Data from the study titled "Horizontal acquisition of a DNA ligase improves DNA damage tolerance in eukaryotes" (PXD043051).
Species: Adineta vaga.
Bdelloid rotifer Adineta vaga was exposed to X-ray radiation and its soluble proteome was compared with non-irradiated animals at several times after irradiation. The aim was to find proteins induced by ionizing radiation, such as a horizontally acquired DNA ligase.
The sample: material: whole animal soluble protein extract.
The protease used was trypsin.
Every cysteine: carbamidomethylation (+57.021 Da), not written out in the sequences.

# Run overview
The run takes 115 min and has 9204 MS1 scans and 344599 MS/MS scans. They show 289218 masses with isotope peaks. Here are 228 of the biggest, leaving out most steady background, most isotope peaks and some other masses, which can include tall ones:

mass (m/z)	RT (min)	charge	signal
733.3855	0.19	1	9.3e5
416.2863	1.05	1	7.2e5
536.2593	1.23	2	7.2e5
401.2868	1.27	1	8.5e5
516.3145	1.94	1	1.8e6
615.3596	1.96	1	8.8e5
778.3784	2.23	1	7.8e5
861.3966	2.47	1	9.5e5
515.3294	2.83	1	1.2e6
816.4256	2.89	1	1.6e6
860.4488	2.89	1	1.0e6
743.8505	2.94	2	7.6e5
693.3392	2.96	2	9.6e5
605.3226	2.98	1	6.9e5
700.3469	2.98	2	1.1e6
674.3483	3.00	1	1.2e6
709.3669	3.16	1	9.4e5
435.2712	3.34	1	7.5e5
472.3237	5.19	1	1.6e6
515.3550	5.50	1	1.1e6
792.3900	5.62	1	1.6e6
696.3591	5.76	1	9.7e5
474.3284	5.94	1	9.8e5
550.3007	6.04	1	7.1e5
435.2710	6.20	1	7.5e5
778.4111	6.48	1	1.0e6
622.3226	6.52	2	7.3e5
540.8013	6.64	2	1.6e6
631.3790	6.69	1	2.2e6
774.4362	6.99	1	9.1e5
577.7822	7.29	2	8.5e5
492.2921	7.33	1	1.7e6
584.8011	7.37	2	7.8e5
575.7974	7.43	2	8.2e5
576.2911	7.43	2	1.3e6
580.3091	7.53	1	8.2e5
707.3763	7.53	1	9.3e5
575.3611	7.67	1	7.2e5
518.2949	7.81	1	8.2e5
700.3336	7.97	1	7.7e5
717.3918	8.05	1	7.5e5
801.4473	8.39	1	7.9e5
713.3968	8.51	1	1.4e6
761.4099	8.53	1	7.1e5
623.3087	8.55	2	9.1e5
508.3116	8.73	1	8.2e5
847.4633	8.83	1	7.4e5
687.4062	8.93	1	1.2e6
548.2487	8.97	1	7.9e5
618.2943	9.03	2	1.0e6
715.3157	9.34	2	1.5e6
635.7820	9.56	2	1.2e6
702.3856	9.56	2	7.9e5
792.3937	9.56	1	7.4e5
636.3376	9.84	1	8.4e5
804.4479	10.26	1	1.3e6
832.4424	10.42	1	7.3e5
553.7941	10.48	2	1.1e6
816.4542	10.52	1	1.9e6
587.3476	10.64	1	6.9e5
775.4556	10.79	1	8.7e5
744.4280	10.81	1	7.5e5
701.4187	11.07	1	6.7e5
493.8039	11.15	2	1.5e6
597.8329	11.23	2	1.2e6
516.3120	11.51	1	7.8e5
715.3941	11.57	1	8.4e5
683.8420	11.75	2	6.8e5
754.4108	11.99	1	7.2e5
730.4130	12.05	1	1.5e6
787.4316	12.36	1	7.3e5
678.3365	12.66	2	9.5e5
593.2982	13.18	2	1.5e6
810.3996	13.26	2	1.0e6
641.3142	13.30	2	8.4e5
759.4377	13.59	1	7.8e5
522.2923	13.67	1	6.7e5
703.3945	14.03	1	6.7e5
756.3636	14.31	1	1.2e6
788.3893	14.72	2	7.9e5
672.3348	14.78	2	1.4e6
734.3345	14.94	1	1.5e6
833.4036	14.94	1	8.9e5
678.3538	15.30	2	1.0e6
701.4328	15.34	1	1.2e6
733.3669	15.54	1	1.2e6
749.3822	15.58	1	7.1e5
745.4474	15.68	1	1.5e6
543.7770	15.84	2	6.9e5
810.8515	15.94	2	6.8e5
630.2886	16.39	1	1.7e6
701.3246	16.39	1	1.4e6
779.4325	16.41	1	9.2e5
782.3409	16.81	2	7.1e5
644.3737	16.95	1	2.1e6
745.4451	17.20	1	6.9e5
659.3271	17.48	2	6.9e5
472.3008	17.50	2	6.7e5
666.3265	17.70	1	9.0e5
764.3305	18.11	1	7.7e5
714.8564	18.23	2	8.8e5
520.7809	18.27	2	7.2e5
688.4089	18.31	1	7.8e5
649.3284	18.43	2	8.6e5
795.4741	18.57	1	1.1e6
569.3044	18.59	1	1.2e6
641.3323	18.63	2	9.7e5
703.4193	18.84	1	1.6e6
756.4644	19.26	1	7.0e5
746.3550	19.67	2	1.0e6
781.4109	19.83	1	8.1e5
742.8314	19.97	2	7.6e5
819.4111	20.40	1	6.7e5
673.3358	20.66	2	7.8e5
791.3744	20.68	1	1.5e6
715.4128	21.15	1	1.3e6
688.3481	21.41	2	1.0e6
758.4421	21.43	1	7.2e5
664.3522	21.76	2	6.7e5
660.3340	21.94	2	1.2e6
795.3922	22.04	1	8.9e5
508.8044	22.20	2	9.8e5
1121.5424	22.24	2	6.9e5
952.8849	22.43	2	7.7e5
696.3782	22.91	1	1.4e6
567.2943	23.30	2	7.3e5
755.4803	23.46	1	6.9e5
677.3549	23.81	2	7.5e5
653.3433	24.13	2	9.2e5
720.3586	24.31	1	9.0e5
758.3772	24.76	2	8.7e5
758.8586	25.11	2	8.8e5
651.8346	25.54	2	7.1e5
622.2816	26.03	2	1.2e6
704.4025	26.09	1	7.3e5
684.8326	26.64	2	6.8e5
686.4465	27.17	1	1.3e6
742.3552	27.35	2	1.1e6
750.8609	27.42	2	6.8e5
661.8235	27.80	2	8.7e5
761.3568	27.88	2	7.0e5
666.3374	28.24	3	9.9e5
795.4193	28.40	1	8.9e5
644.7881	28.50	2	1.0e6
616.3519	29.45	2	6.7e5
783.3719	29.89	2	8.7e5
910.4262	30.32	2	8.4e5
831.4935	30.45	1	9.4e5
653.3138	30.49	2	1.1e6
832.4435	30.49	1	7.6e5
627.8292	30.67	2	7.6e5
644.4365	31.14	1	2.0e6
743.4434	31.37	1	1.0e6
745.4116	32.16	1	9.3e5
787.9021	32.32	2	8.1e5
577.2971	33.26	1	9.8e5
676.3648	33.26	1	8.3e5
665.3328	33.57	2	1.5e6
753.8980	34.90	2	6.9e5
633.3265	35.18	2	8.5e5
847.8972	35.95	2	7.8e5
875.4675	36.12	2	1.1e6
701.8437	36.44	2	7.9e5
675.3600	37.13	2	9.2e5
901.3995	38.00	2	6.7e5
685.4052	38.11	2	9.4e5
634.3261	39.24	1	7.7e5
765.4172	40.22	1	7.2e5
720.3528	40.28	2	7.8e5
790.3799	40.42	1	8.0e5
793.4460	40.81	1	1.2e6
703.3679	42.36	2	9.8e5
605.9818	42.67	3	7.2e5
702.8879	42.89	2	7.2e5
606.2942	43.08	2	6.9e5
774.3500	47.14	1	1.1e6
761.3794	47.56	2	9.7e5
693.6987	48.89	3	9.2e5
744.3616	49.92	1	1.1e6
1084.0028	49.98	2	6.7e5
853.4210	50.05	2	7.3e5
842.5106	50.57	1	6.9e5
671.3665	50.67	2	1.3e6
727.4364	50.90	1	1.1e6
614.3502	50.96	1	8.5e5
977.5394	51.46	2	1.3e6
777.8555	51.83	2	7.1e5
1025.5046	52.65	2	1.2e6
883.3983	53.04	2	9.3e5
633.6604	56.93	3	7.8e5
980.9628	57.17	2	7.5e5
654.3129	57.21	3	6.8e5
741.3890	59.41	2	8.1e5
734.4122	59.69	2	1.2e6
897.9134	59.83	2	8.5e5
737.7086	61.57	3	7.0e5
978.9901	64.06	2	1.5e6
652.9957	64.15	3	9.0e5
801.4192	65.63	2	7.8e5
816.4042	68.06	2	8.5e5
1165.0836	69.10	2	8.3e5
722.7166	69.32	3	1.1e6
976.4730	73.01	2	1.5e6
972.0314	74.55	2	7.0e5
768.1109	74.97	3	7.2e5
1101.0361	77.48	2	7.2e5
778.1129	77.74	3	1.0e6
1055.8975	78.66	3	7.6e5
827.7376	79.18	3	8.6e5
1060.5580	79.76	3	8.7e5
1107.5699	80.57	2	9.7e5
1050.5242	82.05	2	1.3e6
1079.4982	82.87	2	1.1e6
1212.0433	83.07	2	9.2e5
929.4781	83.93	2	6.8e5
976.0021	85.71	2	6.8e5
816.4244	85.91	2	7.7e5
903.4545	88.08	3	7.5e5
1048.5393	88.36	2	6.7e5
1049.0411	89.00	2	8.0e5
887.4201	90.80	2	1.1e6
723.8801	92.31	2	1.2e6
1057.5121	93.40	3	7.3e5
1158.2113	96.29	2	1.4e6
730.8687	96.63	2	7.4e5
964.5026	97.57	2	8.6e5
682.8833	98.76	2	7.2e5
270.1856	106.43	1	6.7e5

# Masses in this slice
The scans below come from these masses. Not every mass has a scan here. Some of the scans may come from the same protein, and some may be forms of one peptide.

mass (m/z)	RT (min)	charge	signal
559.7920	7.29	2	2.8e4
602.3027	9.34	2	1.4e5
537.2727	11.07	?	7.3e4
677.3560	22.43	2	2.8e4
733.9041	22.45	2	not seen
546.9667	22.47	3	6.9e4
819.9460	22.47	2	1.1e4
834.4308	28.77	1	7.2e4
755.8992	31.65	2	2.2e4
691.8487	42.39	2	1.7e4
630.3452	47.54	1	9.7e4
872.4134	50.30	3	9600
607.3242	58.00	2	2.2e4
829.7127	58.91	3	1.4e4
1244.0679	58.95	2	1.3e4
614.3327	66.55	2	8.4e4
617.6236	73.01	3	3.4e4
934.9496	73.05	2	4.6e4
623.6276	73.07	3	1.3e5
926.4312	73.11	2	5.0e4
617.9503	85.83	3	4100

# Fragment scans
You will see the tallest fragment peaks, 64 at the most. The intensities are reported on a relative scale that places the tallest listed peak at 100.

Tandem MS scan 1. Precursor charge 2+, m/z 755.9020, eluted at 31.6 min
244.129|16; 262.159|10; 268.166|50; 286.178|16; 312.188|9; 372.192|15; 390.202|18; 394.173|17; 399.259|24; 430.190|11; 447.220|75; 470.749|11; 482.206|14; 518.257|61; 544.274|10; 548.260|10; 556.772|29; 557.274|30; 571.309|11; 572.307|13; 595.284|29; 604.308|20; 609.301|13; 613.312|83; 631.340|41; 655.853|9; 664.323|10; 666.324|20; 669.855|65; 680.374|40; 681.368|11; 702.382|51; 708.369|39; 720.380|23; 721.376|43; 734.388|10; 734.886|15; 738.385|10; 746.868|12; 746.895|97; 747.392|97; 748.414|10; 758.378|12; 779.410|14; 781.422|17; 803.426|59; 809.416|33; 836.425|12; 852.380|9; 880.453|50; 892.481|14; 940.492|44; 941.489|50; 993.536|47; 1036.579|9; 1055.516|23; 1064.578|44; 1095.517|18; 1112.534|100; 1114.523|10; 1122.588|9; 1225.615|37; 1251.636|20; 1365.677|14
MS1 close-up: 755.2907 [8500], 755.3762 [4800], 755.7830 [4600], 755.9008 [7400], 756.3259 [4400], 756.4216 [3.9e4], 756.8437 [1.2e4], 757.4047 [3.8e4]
Peak identities: 390.202 (y3 +ENK) | 447.220 (y4 +G) | 518.257 (y5 +A) | 631.340 (y6 +L) | 702.382 (y7 +A) | 803.426 (y8 +T) | 940.492 (y9 +H) | 470.749 (y9(2+)) | 1055.516 (y10 +D) | 1112.534 (y11 +G) | 556.772 (y11(2+)) | 1225.615 (y12 +L) | 613.312 (y12(2+)) | 669.855 (y13(2+) +I) | 720.380 (y14(2+) +T) | 286.178 (b3 +ATI) | 399.259 (b4 +L) | 571.309 (b6 +GD) | 708.369 (b7 +H) | 809.416 (b8 +T) | 880.453 (b9 +A) | 993.536 (b10 +L) | 1064.578 (b11 +A) | 244.129 (y2-17) | 372.192 (y3-18) | 430.190 (y4-17) | 1095.517 (y11-17) | 548.260 (y11-17(2+)) | 604.308 (y12-18(2+)) | 268.166 (b3-18) | 680.374 (a7) | 781.422 (a8) | 1036.579 (a11) | 746.895 (parent-18(2+)) | 557.274 (y11(2+) iso1) | 747.392 (parent-18(2+) iso1) | 941.489 (y9 iso1)
Putative IDs:
#1 ATILGDHTALAGENK [99%]

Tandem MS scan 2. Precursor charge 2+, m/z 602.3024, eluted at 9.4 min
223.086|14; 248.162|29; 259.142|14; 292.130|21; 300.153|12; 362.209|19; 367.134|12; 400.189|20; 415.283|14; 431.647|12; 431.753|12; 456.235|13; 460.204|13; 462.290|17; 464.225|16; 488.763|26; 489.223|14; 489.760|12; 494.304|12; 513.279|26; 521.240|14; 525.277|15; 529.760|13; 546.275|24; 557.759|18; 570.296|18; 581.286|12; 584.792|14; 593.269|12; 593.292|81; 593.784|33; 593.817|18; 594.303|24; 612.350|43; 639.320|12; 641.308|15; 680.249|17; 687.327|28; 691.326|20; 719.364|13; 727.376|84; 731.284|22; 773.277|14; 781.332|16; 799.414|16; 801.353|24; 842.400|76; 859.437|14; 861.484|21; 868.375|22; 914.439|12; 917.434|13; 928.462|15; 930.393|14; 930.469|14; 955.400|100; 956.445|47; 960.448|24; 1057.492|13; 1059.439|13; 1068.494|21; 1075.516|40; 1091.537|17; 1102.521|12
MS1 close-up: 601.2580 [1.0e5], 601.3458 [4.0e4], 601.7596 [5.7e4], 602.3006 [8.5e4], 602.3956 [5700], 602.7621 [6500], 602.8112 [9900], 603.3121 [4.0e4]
Peak identities: 248.162 (y2 +TK) | 362.209 (y3 +N) | 691.326 (y6 +VDD) | 400.189 (b4) | 513.279 (b5 +L) | 612.350 (b6 +V) | 727.376 (b7 +D) | 842.400 (b8 +D) | 956.445 (b9 +N) | 1057.492 (b10 +T) | 460.204 (y4-17) | 593.292 (parent-18(2+)) | 593.784 (parent-17(2+)) | 300.153 (internal ADL)
Putative IDs:
#1 GRADLVDDNTK [99%]

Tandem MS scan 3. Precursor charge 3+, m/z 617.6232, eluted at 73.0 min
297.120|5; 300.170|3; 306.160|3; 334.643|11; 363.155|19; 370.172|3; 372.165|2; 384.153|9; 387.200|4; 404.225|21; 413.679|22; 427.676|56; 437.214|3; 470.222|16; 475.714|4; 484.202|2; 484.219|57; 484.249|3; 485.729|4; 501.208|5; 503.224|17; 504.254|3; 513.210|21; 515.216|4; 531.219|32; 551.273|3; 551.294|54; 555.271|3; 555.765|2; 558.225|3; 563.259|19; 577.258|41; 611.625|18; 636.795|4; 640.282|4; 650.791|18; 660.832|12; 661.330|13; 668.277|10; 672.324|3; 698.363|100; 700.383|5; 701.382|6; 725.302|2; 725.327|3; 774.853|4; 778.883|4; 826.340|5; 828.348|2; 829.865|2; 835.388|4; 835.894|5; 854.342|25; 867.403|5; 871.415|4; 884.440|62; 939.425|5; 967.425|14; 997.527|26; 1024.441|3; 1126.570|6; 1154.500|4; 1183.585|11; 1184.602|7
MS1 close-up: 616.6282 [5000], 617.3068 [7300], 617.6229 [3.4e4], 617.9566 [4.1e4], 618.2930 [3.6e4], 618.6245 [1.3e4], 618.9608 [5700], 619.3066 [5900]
Peak identities: 404.225 (y3 +TQR) | 551.294 (y4 +F) | 698.363 (y5 +F) | 884.440 (y6 +W) | 997.527 (y7 +L) | 1126.570 (y8 +E) | 1183.585 (y9 +G) | 660.832 (y10(2+) +H) | 297.120 (b3 +QAD(-18.01)) | 384.153 (b4 +S) | 531.219 (b5 +F) | 668.277 (b6 +H) | 334.643 (b6(2+)) | 725.302 (b7 +G) | 363.155 (b7(2+)) | 854.342 (b8 +E) | 427.676 (b8(2+)) | 967.425 (b9 +L) | 484.219 (b9(2+)) | 577.258 (b10(2+) +W) | 650.791 (b11(2+) +F) | 774.853 (b13(2+) +FT) | 387.200 (y3-17) | 555.271 (y8-17(2+)) | 513.210 (b5-18) | 829.865 (b14-18(2+)) | 503.224 (a5) | 640.282 (a6) | 611.625 (parent-18(3+)) | 300.170 (internal LW) | 372.165 (internal SFH) | 437.214 (internal HGEL) | 661.330 (y10(2+) iso1)
Putative IDs:
#1 QAD(-18.01)SFHGELWFFTQR [40%]
#2 QADS(-18.01)FHGELWFFTQR [35%]
The site of the modification is ambiguous.

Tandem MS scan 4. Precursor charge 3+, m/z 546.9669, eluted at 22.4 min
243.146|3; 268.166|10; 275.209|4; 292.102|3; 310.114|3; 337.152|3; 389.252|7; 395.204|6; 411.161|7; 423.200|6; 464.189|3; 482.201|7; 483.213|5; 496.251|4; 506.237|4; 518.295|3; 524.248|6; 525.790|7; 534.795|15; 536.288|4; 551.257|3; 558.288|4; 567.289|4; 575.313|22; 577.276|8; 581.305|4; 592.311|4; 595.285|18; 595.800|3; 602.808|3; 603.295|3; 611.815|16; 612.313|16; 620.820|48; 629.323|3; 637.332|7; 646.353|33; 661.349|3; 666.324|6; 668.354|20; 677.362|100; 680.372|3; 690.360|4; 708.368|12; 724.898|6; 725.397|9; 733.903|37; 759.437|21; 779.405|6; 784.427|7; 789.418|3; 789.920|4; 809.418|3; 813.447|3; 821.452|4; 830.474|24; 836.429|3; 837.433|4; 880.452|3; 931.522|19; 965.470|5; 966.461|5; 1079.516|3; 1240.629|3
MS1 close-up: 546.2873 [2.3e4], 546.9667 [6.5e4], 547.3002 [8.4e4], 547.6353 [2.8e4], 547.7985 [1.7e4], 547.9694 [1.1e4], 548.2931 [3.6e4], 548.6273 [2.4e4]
Relative to scan 1, the neutral mass is about 128.09 Da heavier. The peaks in common include that scan's b7, b8 and b9. Shifted by that mass: that scan's y3 to 518.295 (y4 here), y4 to 575.313 (y5 here), y5 to 646.353 (y6 here), y6 to 759.437 (y7 here), y7 to 830.474 (y8 here).
Peak identities: 275.209 (y2 +KK) | 389.252 (y3 +N) | 518.295 (y4 +E) | 575.313 (y5 +G) | 646.353 (y6 +A) | 759.437 (y7 +L) | 830.474 (y8 +A) | 931.522 (y9 +T) | 534.795 (y10(2+) +H) | 592.311 (y11(2+) +D) | 1240.629 (y12 +G) | 620.820 (y12(2+)) | 677.362 (y13(2+) +L) | 733.903 (y14(2+) +I) | 784.427 (y15(2+) +T) | 708.368 (b7) | 809.418 (b8 +T) | 880.452 (b9 +A) | 558.288 (y5-17) | 629.323 (y6-17) | 813.447 (y8-17) | 525.790 (y10-18(2+)) | 611.815 (y12-18(2+)) | 668.354 (y13-18(2+)) | 724.898 (y14-18(2+)) | 725.397 (y14-17(2+)) | 268.166 (b3-18) | 690.360 (b7-18) | 680.372 (a7) | 243.146 (internal NK) | 310.114 (internal GDH) | 411.161 (internal GDHT) | 423.200 (internal LGDH) | 612.313 (y12-18(2+) iso1)
Putative IDs:
#1 ATILGDHTALAGENKK [99%]

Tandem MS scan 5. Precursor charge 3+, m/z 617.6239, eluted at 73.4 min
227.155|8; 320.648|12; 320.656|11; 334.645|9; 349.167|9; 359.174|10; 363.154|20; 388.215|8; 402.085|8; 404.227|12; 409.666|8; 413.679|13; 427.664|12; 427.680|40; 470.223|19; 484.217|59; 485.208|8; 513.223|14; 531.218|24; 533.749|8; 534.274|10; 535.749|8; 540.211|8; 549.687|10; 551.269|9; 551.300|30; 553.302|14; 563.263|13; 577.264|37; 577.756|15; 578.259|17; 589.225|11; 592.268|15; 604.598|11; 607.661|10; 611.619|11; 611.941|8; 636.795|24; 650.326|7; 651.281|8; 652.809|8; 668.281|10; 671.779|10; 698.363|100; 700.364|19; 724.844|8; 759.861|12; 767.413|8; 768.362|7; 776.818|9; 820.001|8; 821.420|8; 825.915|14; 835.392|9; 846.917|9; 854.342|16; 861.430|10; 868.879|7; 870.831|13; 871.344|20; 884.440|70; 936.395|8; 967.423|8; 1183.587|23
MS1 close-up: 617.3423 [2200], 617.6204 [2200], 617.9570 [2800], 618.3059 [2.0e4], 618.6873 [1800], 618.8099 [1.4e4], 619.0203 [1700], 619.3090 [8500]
Peak identities: 404.227 (y3 +TQR) | 551.300 (y4 +F) | 698.363 (y5 +F) | 884.440 (y6 +W) | 1183.587 (y9 +GEL) | 531.218 (b5) | 668.281 (b6 +H) | 334.645 (b6(2+)) | 363.154 (b7(2+) +G) | 854.342 (b8 +E) | 427.680 (b8(2+)) | 967.423 (b9 +L) | 484.217 (b9(2+)) | 577.264 (b10(2+) +W) | 534.274 (y4-17) | 759.861 (y12-18(2+)) | 611.619 (parent-18(3+)) | 611.941 (parent-17(3+))
Putative IDs:
#1 QADS(-18.01)FHGELWFFTQR [45%]
#2 QAD(-18.01)SFHGELWFFTQR [30%]
The site of the modification is ambiguous.

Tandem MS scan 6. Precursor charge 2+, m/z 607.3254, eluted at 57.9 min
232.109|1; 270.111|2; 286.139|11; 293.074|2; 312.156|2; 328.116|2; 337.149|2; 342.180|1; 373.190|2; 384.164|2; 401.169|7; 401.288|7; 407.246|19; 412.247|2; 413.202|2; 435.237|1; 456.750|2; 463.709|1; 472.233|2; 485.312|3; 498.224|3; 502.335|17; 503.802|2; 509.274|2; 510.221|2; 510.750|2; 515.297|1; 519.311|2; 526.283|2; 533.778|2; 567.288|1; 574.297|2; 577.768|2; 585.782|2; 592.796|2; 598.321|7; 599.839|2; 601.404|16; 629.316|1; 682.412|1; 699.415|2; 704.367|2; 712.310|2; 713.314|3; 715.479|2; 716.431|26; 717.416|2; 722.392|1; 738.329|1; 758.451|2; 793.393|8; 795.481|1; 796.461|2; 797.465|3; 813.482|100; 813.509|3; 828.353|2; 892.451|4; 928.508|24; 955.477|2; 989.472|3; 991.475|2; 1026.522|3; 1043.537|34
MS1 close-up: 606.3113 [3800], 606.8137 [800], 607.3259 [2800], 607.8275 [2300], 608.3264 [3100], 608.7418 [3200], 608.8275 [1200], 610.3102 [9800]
Peak identities: 401.288 (y3 +LLR) | 502.335 (y4 +T) | 601.404 (y5 +V) | 716.431 (y6 +D) | 813.482 (y7 +P) | 407.246 (y7(2+)) | 928.508 (y8 +D) | 1043.537 (y9 +D) | 286.139 (b3 +GLD) | 401.169 (b4 +D) | 498.224 (b5 +P) | 712.310 (b7 +DV) | 485.312 (y4-17) | 699.415 (y6-17) | 795.481 (y7-18) | 796.461 (y7-17) | 1026.522 (y9-17) | 598.321 (parent-18(2+)) | 312.156 (internal PDV) | 328.116 (internal DDP) | 413.202 (internal PDVT)
Putative IDs:
#1 GLDDPDVTLLR [99%]

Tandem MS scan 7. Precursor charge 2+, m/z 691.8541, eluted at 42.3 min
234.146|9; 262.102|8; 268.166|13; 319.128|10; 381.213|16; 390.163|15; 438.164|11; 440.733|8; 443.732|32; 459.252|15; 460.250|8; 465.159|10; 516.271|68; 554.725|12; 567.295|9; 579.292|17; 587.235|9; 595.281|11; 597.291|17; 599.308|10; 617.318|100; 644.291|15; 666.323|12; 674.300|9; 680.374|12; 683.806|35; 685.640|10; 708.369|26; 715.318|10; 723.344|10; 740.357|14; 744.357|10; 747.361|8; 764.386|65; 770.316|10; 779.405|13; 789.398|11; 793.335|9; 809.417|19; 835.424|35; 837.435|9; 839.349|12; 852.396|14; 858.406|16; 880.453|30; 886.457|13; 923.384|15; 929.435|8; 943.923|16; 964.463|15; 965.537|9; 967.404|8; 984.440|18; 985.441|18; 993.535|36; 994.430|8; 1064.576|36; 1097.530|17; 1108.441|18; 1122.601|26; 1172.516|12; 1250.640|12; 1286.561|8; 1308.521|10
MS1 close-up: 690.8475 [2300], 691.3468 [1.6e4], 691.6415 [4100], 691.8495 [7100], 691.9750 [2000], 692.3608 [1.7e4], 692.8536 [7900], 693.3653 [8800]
Compared with scan 1, the neutral mass is about 128.10 Da lighter. Recurring here: scan 1's b7, b8, b9, b10 and b11. Moved by the same mass: scan 1's y3 to 262.102 (y2 here), y4 to 319.128 (y3 here), y5 to 390.163 (y4 here), y11 to 984.440 (y10 here), y12 to 1097.530 (y11 here).
Peak identities: 262.102 (y2 +EN) | 319.128 (y3 +G) | 390.163 (y4 +A) | 984.440 (y10) | 1097.530 (y11 +L) | 708.369 (b7) | 809.417 (b8 +T) | 880.453 (b9 +A) | 440.733 (b9(2+)) | 993.535 (b10 +L) | 1064.576 (b11 +A) | 1250.640 (b13 +GE) | 597.291 (y12-17(2+)) | 268.166 (b3-18) | 680.374 (a7) | 965.537 (a10) | 985.441 (y10 iso1)
Putative IDs:
#1 ATILGDHTALAGEN [99%]

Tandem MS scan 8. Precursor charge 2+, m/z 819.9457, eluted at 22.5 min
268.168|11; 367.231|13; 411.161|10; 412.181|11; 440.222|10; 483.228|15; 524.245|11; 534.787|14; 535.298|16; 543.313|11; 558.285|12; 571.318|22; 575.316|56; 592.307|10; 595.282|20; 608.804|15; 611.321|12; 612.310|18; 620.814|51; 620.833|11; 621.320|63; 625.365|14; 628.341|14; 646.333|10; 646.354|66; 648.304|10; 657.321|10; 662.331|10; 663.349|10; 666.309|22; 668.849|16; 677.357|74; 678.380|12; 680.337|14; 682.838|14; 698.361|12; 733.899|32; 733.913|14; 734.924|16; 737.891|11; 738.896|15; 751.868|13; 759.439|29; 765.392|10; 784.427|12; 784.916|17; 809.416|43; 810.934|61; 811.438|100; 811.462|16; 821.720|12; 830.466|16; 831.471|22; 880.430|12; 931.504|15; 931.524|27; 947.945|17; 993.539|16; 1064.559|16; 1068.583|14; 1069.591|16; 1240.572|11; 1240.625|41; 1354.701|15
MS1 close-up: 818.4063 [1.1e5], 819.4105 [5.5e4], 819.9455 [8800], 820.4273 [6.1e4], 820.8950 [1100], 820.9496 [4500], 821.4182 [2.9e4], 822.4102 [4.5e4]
Same neutral mass as scan 4, at another charge and at about the same time. Shared peaks include scan 4's y9, y10(2+), y11(2+), y12, y12(2+), y13(2+), y14(2+) and y15(2+).
Peak identities: 575.316 (y5) | 646.354 (y6 +A) | 759.439 (y7 +L) | 830.466 (y8 +A) | 931.524 (y9 +T) | 1068.583 (y10 +H) | 534.787 (y10(2+)) | 592.307 (y11(2+) +D) | 1240.625 (y12 +G) | 620.814 (y12(2+)) | 677.357 (y13(2+) +L) | 733.899 (y14(2+) +I) | 784.427 (y15(2+) +T) | 571.318 (b6) | 809.416 (b8 +HT) | 993.539 (b10 +AL) | 1064.559 (b11 +A) | 682.838 (b14(2+) +GEN) | 558.285 (y5-17) | 628.341 (y6-18) | 612.310 (y12-17(2+)) | 668.849 (y13-17(2+)) | 268.168 (b3-18) | 737.891 (b15-18(2+)) | 543.313 (a6) | 810.934 (parent-18(2+)) | 811.438 (parent-17(2+)) | 411.161 (internal GDHT) | 621.320 (y12(2+) iso1) | 1069.591 (y10 iso1)
Putative IDs:
#1 ATILGDHTALAGENKK [99%]

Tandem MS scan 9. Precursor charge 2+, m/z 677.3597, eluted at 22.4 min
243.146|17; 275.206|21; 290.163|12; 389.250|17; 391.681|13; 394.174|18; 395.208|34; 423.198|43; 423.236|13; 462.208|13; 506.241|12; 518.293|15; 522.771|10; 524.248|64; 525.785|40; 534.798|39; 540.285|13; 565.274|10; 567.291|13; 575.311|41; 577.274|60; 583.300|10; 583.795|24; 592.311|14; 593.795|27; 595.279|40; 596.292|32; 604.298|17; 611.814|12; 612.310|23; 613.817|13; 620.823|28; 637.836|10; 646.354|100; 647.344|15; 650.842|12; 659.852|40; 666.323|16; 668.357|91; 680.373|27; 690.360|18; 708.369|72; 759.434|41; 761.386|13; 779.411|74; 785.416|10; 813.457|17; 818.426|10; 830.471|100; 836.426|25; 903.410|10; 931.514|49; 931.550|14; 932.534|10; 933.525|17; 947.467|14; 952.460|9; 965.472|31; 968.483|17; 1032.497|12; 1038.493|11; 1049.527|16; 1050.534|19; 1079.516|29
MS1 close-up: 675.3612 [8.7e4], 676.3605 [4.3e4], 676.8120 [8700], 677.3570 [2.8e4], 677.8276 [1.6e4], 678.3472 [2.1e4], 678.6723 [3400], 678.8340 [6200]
Relative to scan 8, this peptide measures about 285.17 Da lighter. The peaks in common include that scan's y5, y6, y7, y8, y9, y10(2+), y11(2+) and y12(2+). Shifted by that mass: scan 8's b8 to 524.248 (b5 here), b10 to 708.369 (b7 here).
Peak identities: 275.206 (y2 +KK) | 389.250 (y3 +N) | 518.293 (y4 +E) | 575.311 (y5 +G) | 646.354 (y6 +A) | 759.434 (y7 +L) | 830.471 (y8 +A) | 931.514 (y9 +T) | 534.798 (y10(2+) +H) | 592.311 (y11(2+) +D) | 620.823 (y12(2+) +G) | 423.198 (b4) | 524.248 (b5 +T) | 595.279 (b6 +A) | 708.369 (b7 +L) | 779.411 (b8 +A) | 836.426 (b9 +G) | 965.472 (b10 +E) | 1079.516 (b11 +N) | 604.298 (b12(2+) +K) | 813.457 (y8-17) | 525.785 (y10-18(2+)) | 583.300 (y11-18(2+)) | 583.795 (y11-17(2+)) | 611.814 (y12-18(2+)) | 612.310 (y12-17(2+)) | 506.241 (b5-18) | 577.274 (b6-18) | 690.360 (b7-18) | 761.386 (b8-18) | 818.426 (b9-18) | 947.467 (b10-18) | 567.291 (a6) | 680.373 (a7) | 668.357 (parent-18(2+)) | 243.146 (internal NK) | 423.236 (internal HTAL)
Putative IDs:
#1 LGDHTALAGENKK [99%]

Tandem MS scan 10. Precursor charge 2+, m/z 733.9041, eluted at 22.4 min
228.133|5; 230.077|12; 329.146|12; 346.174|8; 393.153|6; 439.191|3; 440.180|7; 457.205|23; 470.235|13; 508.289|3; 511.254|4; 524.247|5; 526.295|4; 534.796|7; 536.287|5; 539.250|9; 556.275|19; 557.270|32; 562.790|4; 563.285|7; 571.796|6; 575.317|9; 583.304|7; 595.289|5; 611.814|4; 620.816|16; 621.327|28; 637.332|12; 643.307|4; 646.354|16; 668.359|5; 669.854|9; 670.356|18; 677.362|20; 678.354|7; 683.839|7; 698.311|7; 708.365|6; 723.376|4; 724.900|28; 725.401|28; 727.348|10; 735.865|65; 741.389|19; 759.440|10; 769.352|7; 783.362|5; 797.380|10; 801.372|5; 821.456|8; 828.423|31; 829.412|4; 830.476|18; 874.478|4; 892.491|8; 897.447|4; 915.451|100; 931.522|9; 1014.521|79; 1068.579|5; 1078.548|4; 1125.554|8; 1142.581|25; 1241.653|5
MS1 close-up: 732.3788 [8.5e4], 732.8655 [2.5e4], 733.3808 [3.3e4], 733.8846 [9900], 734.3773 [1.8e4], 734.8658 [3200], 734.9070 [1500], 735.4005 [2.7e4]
Compared with scan 9, this peptide measures about 113.09 Da heavier. The peaks in common include that scan's y5, y6, y7, y8, y9, y10(2+) and y12(2+). Shifted by that mass: that scan's b4 to 536.287 (b5 here), b5 to 637.332 (b6 here), b6 to 708.365 (b7 here), b7 to 821.456 (b8 here), b8 to 892.491 (b9 here).
Peak identities: 575.317 (y5) | 646.354 (y6 +A) | 759.440 (y7 +L) | 830.476 (y8 +A) | 931.522 (y9 +T) | 1068.579 (y10 +H) | 534.796 (y10(2+)) | 620.816 (y12(2+) +GD) | 677.362 (y13(2+) +L) | 536.287 (b5) | 637.332 (b6 +T) | 708.365 (b7 +A) | 821.456 (b8 +L) | 892.491 (b9 +A) | 1078.548 (b11 +GE) | 583.304 (y11-18(2+)) | 611.814 (y12-18(2+)) | 668.359 (y13-18(2+)) | 874.478 (b9-18) | 508.289 (a5) | 724.900 (parent-18(2+)) | 725.401 (parent-17(2+))
Putative IDs:
#1 ILGDHTALAGENKK [99%]

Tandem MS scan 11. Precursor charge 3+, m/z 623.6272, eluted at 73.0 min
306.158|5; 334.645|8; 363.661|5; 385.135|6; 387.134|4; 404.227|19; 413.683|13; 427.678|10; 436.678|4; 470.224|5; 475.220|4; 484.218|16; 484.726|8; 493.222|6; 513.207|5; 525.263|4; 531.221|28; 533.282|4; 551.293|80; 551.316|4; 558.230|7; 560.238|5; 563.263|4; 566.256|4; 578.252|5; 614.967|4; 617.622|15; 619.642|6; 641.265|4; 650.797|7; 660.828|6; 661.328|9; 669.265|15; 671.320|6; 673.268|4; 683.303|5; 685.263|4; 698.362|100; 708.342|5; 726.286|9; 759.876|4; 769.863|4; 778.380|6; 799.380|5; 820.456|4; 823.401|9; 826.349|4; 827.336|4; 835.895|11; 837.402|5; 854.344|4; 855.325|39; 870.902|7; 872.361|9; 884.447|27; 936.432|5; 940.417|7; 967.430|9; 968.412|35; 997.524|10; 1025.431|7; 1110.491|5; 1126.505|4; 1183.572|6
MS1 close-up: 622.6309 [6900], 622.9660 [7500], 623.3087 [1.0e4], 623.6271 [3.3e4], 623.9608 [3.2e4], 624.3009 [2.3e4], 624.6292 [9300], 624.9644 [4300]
Peak identities: 404.227 (y3 +TQR) | 551.293 (y4 +F) | 698.362 (y5 +F) | 884.447 (y6 +W) | 997.524 (y7 +L) | 1183.572 (y9 +GE) | 660.828 (y10(2+) +H) | 870.902 (y14(2+)) | 872.361 (b8) | 436.678 (b8(2+)) | 493.222 (b9(2+) +L) | 533.282 (y4-18) | 385.135 (b4-17) | 531.221 (b5-18) | 669.265 (b6-17) | 334.645 (b6-18(2+)) | 726.286 (b7-17) | 854.344 (b8-18) | 855.325 (b8-17) | 427.678 (b8-18(2+)) | 967.430 (b9-18) | 968.412 (b9-17) | 484.218 (b9-18(2+)) | 650.797 (b11-18(2+)) | 617.622 (parent-18(3+)) | 661.328 (y10(2+) iso1)
Putative IDs:
#1 QADSFHGELWFFTQR [99%]

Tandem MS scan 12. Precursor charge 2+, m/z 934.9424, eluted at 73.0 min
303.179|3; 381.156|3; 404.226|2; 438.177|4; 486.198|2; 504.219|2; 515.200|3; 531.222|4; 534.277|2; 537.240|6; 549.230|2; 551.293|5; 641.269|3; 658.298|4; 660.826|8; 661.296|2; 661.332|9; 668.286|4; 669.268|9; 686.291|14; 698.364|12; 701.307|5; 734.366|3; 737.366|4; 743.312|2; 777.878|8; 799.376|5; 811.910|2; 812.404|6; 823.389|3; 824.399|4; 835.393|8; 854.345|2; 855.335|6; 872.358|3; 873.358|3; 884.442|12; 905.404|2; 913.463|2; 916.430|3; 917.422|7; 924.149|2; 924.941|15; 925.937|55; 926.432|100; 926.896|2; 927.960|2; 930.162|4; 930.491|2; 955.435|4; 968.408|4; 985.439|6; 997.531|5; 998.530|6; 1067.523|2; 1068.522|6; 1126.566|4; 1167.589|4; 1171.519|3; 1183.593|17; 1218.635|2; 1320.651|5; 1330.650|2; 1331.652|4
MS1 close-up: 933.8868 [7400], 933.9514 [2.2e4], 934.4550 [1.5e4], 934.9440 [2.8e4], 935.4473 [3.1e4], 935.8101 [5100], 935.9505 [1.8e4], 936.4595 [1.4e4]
The same neutral mass as scan 11, in a different charge state and at about the same time. Shared peaks include scan 11's b8, y3, y4, y5, y6, y7, y9 and y10(2+).
Peak identities: 303.179 (y2 +QR) | 404.226 (y3 +T) | 551.293 (y4 +F) | 698.364 (y5 +F) | 884.442 (y6 +W) | 997.531 (y7 +L) | 1126.566 (y8 +E) | 1183.593 (y9 +G) | 1320.651 (y10 +H) | 660.826 (y10(2+)) | 734.366 (y11(2+) +F) | 777.878 (y12(2+) +S) | 835.393 (y13(2+) +D) | 549.230 (b5) | 686.291 (b6 +H) | 743.312 (b7 +G) | 872.358 (b8 +E) | 985.439 (b9 +L) | 1171.519 (b10 +W) | 531.222 (b5-18) | 668.286 (b6-18) | 669.268 (b6-17) | 854.345 (b8-18) | 855.335 (b8-17) | 968.408 (b9-17) | 658.298 (a6) | 925.937 (parent-18(2+)) | 926.432 (parent-17(2+)) | 661.332 (y10(2+) iso1) | 998.530 (y7 iso1)
Putative IDs:
#1 QADSFHGELWFFTQR [99%]

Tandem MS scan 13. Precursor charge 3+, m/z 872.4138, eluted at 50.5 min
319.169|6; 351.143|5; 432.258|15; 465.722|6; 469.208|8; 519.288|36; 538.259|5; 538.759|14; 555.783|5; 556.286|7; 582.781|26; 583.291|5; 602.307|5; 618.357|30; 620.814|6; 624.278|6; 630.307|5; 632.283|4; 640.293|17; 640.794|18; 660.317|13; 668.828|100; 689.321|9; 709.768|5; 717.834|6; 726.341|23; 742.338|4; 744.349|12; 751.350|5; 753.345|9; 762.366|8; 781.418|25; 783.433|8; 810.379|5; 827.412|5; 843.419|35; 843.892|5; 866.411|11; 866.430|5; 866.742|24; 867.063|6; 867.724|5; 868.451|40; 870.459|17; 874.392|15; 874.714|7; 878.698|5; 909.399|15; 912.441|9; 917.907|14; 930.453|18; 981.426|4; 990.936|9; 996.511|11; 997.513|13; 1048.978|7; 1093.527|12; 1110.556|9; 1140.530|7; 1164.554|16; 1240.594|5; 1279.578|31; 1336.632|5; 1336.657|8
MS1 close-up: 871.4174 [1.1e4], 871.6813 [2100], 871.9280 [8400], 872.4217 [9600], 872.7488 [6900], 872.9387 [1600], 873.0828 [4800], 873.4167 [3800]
Peak identities: 319.169 (y3 +SGR) | 432.258 (y4 +I) | 519.288 (y5 +S) | 618.357 (y6 +V) | 781.418 (y7 +Y) | 868.451 (y8 +S) | 996.511 (y9 +Q) | 1110.556 (y10 +N) | 555.783 (y10(2+)) | 1336.657 (y12 +PE) | 668.828 (y12(2+)) | 726.341 (y13(2+) +D) | 630.307 (b6) | 744.349 (b7 +N) | 843.419 (b8 +V) | 930.453 (b9 +S) | 1093.527 (b10 +Y) | 1164.554 (b11 +A) | 582.781 (b11(2+)) | 1279.578 (b12 +D) | 640.293 (b12(2+)) | 753.345 (b14(2+) +PE) | 874.392 (b16(2+) +NQ) | 917.907 (b17(2+) +S) | 1048.978 (b19(2+) +YV) | 660.317 (y12-17(2+)) | 717.834 (y13-17(2+)) | 912.441 (b9-18) | 538.259 (b10-18(2+)) | 909.399 (b17-17(2+)) | 990.936 (b18-17(2+)) | 1140.530 (b21-17(2+)) | 866.411 (parent-18(3+)) | 866.742 (parent-17(3+)) | 469.208 (internal PENQ) | 640.794 (b12(2+) iso1) | 997.513 (y9 iso1)
Putative IDs:
#1 KGSEEVNVSYADPENQSYVSISGR [99%]

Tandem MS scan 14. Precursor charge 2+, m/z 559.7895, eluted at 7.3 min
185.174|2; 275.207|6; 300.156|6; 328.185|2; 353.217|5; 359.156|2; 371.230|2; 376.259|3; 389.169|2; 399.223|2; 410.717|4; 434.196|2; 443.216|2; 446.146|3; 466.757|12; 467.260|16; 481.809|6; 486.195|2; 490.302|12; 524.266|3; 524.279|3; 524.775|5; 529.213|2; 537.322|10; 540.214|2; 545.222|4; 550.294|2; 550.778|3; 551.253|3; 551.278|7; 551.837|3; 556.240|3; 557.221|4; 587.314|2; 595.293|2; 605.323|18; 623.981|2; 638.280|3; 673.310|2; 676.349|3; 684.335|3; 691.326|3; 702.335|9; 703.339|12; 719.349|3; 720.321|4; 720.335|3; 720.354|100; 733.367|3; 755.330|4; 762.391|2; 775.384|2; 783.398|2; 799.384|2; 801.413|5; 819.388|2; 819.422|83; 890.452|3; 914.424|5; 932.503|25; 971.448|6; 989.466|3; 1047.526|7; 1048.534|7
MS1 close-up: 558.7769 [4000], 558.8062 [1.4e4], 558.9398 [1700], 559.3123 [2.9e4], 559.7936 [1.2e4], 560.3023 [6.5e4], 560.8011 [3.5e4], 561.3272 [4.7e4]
Peak identities: 275.207 (y2 +KK) | 376.259 (y3 +T) | 490.302 (y4 +N) | 605.323 (y5 +D) | 720.354 (y6 +D) | 819.422 (y7 +V) | 932.503 (y8 +L) | 466.757 (y8(2+)) | 1047.526 (y9 +D) | 524.266 (y9(2+)) | 300.156 (b3 +ADL) | 399.223 (b4 +V) | 587.314 (y5-18) | 702.335 (y6-18) | 703.339 (y6-17) | 801.413 (y7-18) | 371.230 (a4) | 550.778 (parent-18(2+)) | 551.278 (parent-17(2+)) | 328.185 (internal DLV) | 443.216 (internal DLVD) | 1048.534 (y9 iso1)
Putative IDs:
#1 ADLVDDNTKK [99%]

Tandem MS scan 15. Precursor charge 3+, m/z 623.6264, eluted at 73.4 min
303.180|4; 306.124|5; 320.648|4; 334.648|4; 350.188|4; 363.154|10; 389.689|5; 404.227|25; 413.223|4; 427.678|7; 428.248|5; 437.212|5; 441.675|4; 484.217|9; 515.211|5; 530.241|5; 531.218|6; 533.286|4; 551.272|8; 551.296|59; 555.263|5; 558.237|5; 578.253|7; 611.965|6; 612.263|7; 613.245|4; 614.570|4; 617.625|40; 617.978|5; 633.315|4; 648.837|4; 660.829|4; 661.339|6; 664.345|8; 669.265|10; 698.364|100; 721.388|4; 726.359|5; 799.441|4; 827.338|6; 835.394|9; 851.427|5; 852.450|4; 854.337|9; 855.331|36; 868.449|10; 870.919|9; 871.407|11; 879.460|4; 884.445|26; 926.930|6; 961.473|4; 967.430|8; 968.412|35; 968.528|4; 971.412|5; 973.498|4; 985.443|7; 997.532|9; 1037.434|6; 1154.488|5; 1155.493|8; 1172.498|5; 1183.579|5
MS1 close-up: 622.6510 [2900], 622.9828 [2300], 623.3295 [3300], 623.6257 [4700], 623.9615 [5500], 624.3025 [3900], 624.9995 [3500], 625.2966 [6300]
Same precursor as scan 11 and at about the same time. Shared peaks include scan 11's y3, y4, y5, y6, y7, y10(2+) and y14(2+).
Peak identities: 303.180 (y2 +QR) | 404.227 (y3 +T) | 551.296 (y4 +F) | 698.364 (y5 +F) | 884.445 (y6 +W) | 997.532 (y7 +L) | 660.829 (y10(2+) +HGE) | 835.394 (y13(2+) +DSF) | 870.919 (y14(2+) +A) | 985.443 (b9) | 533.286 (y4-18) | 531.218 (b5-18) | 669.265 (b6-17) | 334.648 (b6-18(2+)) | 363.154 (b7-18(2+)) | 854.337 (b8-18) | 855.331 (b8-17) | 427.678 (b8-18(2+)) | 967.430 (b9-18) | 968.412 (b9-17) | 484.217 (b9-18(2+)) | 1154.488 (b10-17) | 617.625 (parent-18(3+))
Putative IDs:
#1 QADSFHGELWFFTQR [99%]

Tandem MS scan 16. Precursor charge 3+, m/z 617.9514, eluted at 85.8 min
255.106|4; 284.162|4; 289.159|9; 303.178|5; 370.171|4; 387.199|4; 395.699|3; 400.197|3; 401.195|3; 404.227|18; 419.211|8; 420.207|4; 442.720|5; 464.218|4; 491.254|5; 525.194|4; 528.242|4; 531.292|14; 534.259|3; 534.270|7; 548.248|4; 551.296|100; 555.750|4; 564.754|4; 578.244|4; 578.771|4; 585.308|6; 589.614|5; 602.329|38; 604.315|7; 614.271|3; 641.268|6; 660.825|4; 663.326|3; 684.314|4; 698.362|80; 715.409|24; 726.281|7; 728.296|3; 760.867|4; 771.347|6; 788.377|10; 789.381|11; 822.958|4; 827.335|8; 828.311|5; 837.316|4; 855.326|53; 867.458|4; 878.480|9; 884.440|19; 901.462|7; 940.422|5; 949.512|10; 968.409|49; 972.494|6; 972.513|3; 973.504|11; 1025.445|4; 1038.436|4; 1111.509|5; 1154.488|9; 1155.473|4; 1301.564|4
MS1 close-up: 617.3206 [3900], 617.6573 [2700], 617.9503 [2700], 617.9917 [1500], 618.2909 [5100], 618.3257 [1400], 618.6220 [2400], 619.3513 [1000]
Relative to scan 15, the neutral mass is about 17.02 Da lighter. The peaks in common include that scan's y2, y3, y4, y5, y6 and y10(2+). Shifted by that mass: that scan's b9 to 968.409.
Peak identities: 303.178 (y2 +QR) | 404.227 (y3 +T) | 551.296 (y4 +F) | 698.362 (y5 +F) | 884.440 (y6 +W) | 442.720 (y6(2+)) | 660.825 (y10(2+)) | 726.281 (b7) | 855.326 (b8 +E) | 968.409 (b9 +L) | 1154.488 (b10 +W) | 1301.564 (b11 +F) | 387.199 (y3-17) | 534.270 (y4-17) | 837.316 (b8-18) | 827.335 (a8)
Putative IDs:
#1 (-17.03)-QADSFHGELWFFTQR [99%]
Further peaks fit a co-eluting peptide: DKLNMWIAYLALENR [z=3] - 289.159 (y2) | 531.292 (y4) | 602.329 (y5) | 715.409 (y6) | 788.377 (b6) | 901.462 (b7) | 949.512 (y8) | 972.494 (b8)

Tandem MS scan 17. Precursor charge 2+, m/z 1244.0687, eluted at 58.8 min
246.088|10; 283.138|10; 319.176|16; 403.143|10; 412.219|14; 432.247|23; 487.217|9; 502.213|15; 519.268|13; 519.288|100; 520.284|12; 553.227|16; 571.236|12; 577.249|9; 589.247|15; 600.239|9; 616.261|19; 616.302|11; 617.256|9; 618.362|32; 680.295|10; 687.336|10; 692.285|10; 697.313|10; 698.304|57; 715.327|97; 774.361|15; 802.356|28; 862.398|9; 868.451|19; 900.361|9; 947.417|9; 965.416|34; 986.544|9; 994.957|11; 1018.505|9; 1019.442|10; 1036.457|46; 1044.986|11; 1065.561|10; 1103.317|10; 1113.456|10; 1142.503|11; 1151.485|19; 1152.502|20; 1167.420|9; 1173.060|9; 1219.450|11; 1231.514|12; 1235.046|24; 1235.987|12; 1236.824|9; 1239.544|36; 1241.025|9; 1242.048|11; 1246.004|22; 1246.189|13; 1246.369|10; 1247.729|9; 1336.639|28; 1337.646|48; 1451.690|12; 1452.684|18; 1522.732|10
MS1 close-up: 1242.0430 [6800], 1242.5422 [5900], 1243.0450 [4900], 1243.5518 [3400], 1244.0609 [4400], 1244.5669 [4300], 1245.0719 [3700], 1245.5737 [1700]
Compared with scan 13, the neutral mass is about 128.10 Da lighter. Recurring here: that scan's y3, y5, y6, y8 and y12. Moved by the same mass: that scan's b6 to 502.213 (b5 here), b7 to 616.261 (b6 here), b8 to 715.327 (b7 here), b9 to 802.356 (b8 here), b10 to 965.416 (b9 here).
Peak identities: 319.176 (y3 +SGR) | 519.288 (y5 +SI) | 618.362 (y6 +V) | 868.451 (y8 +SY) | 1336.639 (y12) | 1451.690 (y13 +D) | 1522.732 (y14 +A) | 403.143 (b4) | 502.213 (b5 +V) | 616.261 (b6 +N) | 715.327 (b7 +V) | 802.356 (b8 +S) | 965.416 (b9 +Y) | 1036.457 (b10 +A) | 1151.485 (b11 +D) | 697.313 (b7-18) | 698.304 (b7-17) | 947.417 (b9-18) | 1019.442 (b10-17) | 1231.514 (b12-17) | 774.361 (a8) | 1235.046 (parent-18(2+)) | 1452.684 (y13 iso1)
Putative IDs:
#1 GSEEVNVSYADPENQSYVSISGR [99%]

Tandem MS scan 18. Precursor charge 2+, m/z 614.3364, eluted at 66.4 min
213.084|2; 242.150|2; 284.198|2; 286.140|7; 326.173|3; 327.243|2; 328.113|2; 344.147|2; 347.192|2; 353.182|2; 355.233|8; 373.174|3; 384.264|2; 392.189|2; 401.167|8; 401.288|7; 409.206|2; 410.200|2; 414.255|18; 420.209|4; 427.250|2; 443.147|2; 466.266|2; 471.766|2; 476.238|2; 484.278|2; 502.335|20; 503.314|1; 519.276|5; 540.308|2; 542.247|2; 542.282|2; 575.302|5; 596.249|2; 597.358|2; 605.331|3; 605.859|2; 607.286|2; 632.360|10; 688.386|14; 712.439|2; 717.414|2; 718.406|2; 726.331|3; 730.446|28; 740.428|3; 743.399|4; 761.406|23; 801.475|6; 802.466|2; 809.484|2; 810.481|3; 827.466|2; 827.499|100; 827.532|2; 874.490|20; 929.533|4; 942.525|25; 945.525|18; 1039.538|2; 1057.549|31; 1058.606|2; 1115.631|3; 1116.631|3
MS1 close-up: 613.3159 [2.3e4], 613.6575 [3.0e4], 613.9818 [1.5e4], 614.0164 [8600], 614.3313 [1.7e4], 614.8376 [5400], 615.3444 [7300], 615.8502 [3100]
Peak identities: 401.288 (y3 +LLR) | 502.335 (y4 +T) | 730.446 (y6 +DL) | 827.499 (y7 +P) | 414.255 (y7(2+)) | 942.525 (y8 +D) | 471.766 (y8(2+)) | 1057.549 (y9 +D) | 286.140 (b3 +GLD) | 401.167 (b4 +D) | 726.331 (b7 +PDL) | 384.264 (y3-17) | 712.439 (y6-18) | 809.484 (y7-18) | 1039.538 (y9-18) | 373.174 (a4) | 605.331 (parent-18(2+)) | 326.173 (internal PDL) | 328.113 (internal DDP) | 344.147 (internal LDD)
Putative IDs:
#1 GLDDPDLTLLR [99%]

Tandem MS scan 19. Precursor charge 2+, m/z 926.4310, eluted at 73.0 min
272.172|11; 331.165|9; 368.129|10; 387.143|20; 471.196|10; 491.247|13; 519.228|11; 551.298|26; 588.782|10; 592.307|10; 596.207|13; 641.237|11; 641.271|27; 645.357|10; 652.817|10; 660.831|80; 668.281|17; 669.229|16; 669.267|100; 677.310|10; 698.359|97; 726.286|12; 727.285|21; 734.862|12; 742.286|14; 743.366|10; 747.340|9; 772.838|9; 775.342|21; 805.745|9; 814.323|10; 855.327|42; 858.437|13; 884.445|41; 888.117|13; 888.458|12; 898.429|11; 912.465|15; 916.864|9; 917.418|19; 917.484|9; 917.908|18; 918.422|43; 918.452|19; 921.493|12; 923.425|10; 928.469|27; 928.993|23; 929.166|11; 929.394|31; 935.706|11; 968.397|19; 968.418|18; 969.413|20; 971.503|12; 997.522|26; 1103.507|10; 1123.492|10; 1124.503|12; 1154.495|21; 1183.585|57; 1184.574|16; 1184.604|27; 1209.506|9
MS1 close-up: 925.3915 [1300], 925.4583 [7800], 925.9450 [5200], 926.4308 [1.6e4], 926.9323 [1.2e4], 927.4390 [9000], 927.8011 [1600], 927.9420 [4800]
The same neutral mass as scan 16, in a different charge state, but 13 min earlier. Recurring here: that scan's b7, b8, b9, b10, y4, y5, y6 and y10(2+).
Peak identities: 551.298 (y4) | 698.359 (y5 +F) | 884.445 (y6 +W) | 997.522 (y7 +L) | 1183.585 (y9 +GE) | 592.307 (y9(2+)) | 660.831 (y10(2+) +H) | 669.267 (b6) | 726.286 (b7 +G) | 855.327 (b8 +E) | 968.418 (b9 +L) | 1154.495 (b10 +W) | 775.342 (b13(2+) +FFT) | 641.271 (a6) | 917.418 (parent-18(2+)) | 917.908 (parent-17(2+))
Putative IDs:
#1 (-17.03)-QADSFHGELWFFTQR [99%]

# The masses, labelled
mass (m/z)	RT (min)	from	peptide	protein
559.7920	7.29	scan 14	ADLVDDNTKK	General stress protein FMN-binding split barrel domain-containing protein (A0A816C3M9)
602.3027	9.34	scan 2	GRADLVDDNTK	General stress protein FMN-binding split barrel domain-containing protein (A0A816C3M9)
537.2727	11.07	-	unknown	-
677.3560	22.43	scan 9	LGDHTALAGENKK	General stress protein FMN-binding split barrel domain-containing protein (A0A816C3M9)
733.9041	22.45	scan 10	ILGDHTALAGENKK	General stress protein FMN-binding split barrel domain-containing protein (A0A816C3M9)
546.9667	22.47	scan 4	ATILGDHTALAGENKK	General stress protein FMN-binding split barrel domain-containing protein (A0A816C3M9)
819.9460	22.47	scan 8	ATILGDHTALAGENKK	General stress protein FMN-binding split barrel domain-containing protein (A0A816C3M9)
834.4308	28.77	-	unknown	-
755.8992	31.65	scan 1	ATILGDHTALAGENK	General stress protein FMN-binding split barrel domain-containing protein (A0A816C3M9)
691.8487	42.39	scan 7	ATILGDHTALAGEN	General stress protein FMN-binding split barrel domain-containing protein (A0A816C3M9)
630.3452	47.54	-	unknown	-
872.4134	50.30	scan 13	KGSEEVNVSYADPENQSYVSISGR	a variant or close relative of General stress protein FMN-binding split barrel domain-containing protein (A0A816C3M9)
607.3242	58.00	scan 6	GLDDPDVTLLR	a variant or close relative of General stress protein FMN-binding split barrel domain-containing protein (A0A816C3M9)
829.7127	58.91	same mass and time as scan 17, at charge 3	GSEEVNVSYADPENQSYVSISGR	a variant or close relative of General stress protein FMN-binding split barrel domain-containing protein (A0A816C3M9)
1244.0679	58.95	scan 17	GSEEVNVSYADPENQSYVSISGR	a variant or close relative of General stress protein FMN-binding split barrel domain-containing protein (A0A816C3M9)
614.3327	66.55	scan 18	GLDDPDLTLLR	General stress protein FMN-binding split barrel domain-containing protein (A0A816C3M9)
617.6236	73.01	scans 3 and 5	QADS(-18.01)FHGELWFFTQR (only a guess)	General stress protein FMN-binding split barrel domain-containing protein (A0A816C3M9), if the peptide is right
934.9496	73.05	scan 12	QADSFHGELWFFTQR	General stress protein FMN-binding split barrel domain-containing protein (A0A816C3M9)
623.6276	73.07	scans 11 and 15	QADSFHGELWFFTQR	General stress protein FMN-binding split barrel domain-containing protein (A0A816C3M9)
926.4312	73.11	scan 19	(-17.03)-QADSFHGELWFFTQR	General stress protein FMN-binding split barrel domain-containing protein (A0A816C3M9)
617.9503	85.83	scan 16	(-17.03)-QADSFHGELWFFTQR	General stress protein FMN-binding split barrel domain-containing protein (A0A816C3M9)

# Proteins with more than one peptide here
- Scans 1, 2, 4, 6, 7, 8, 9, 10, 11, 12, 13, 14, 15, 16, 17, 18 and 19: 12 peptides of General stress protein FMN-binding split barrel domain-containing protein (EDS130_LOCUS9559, A0A816C3M9, Adineta ricciae) or of its close relatives. Scans 3 and 5 may belong here too.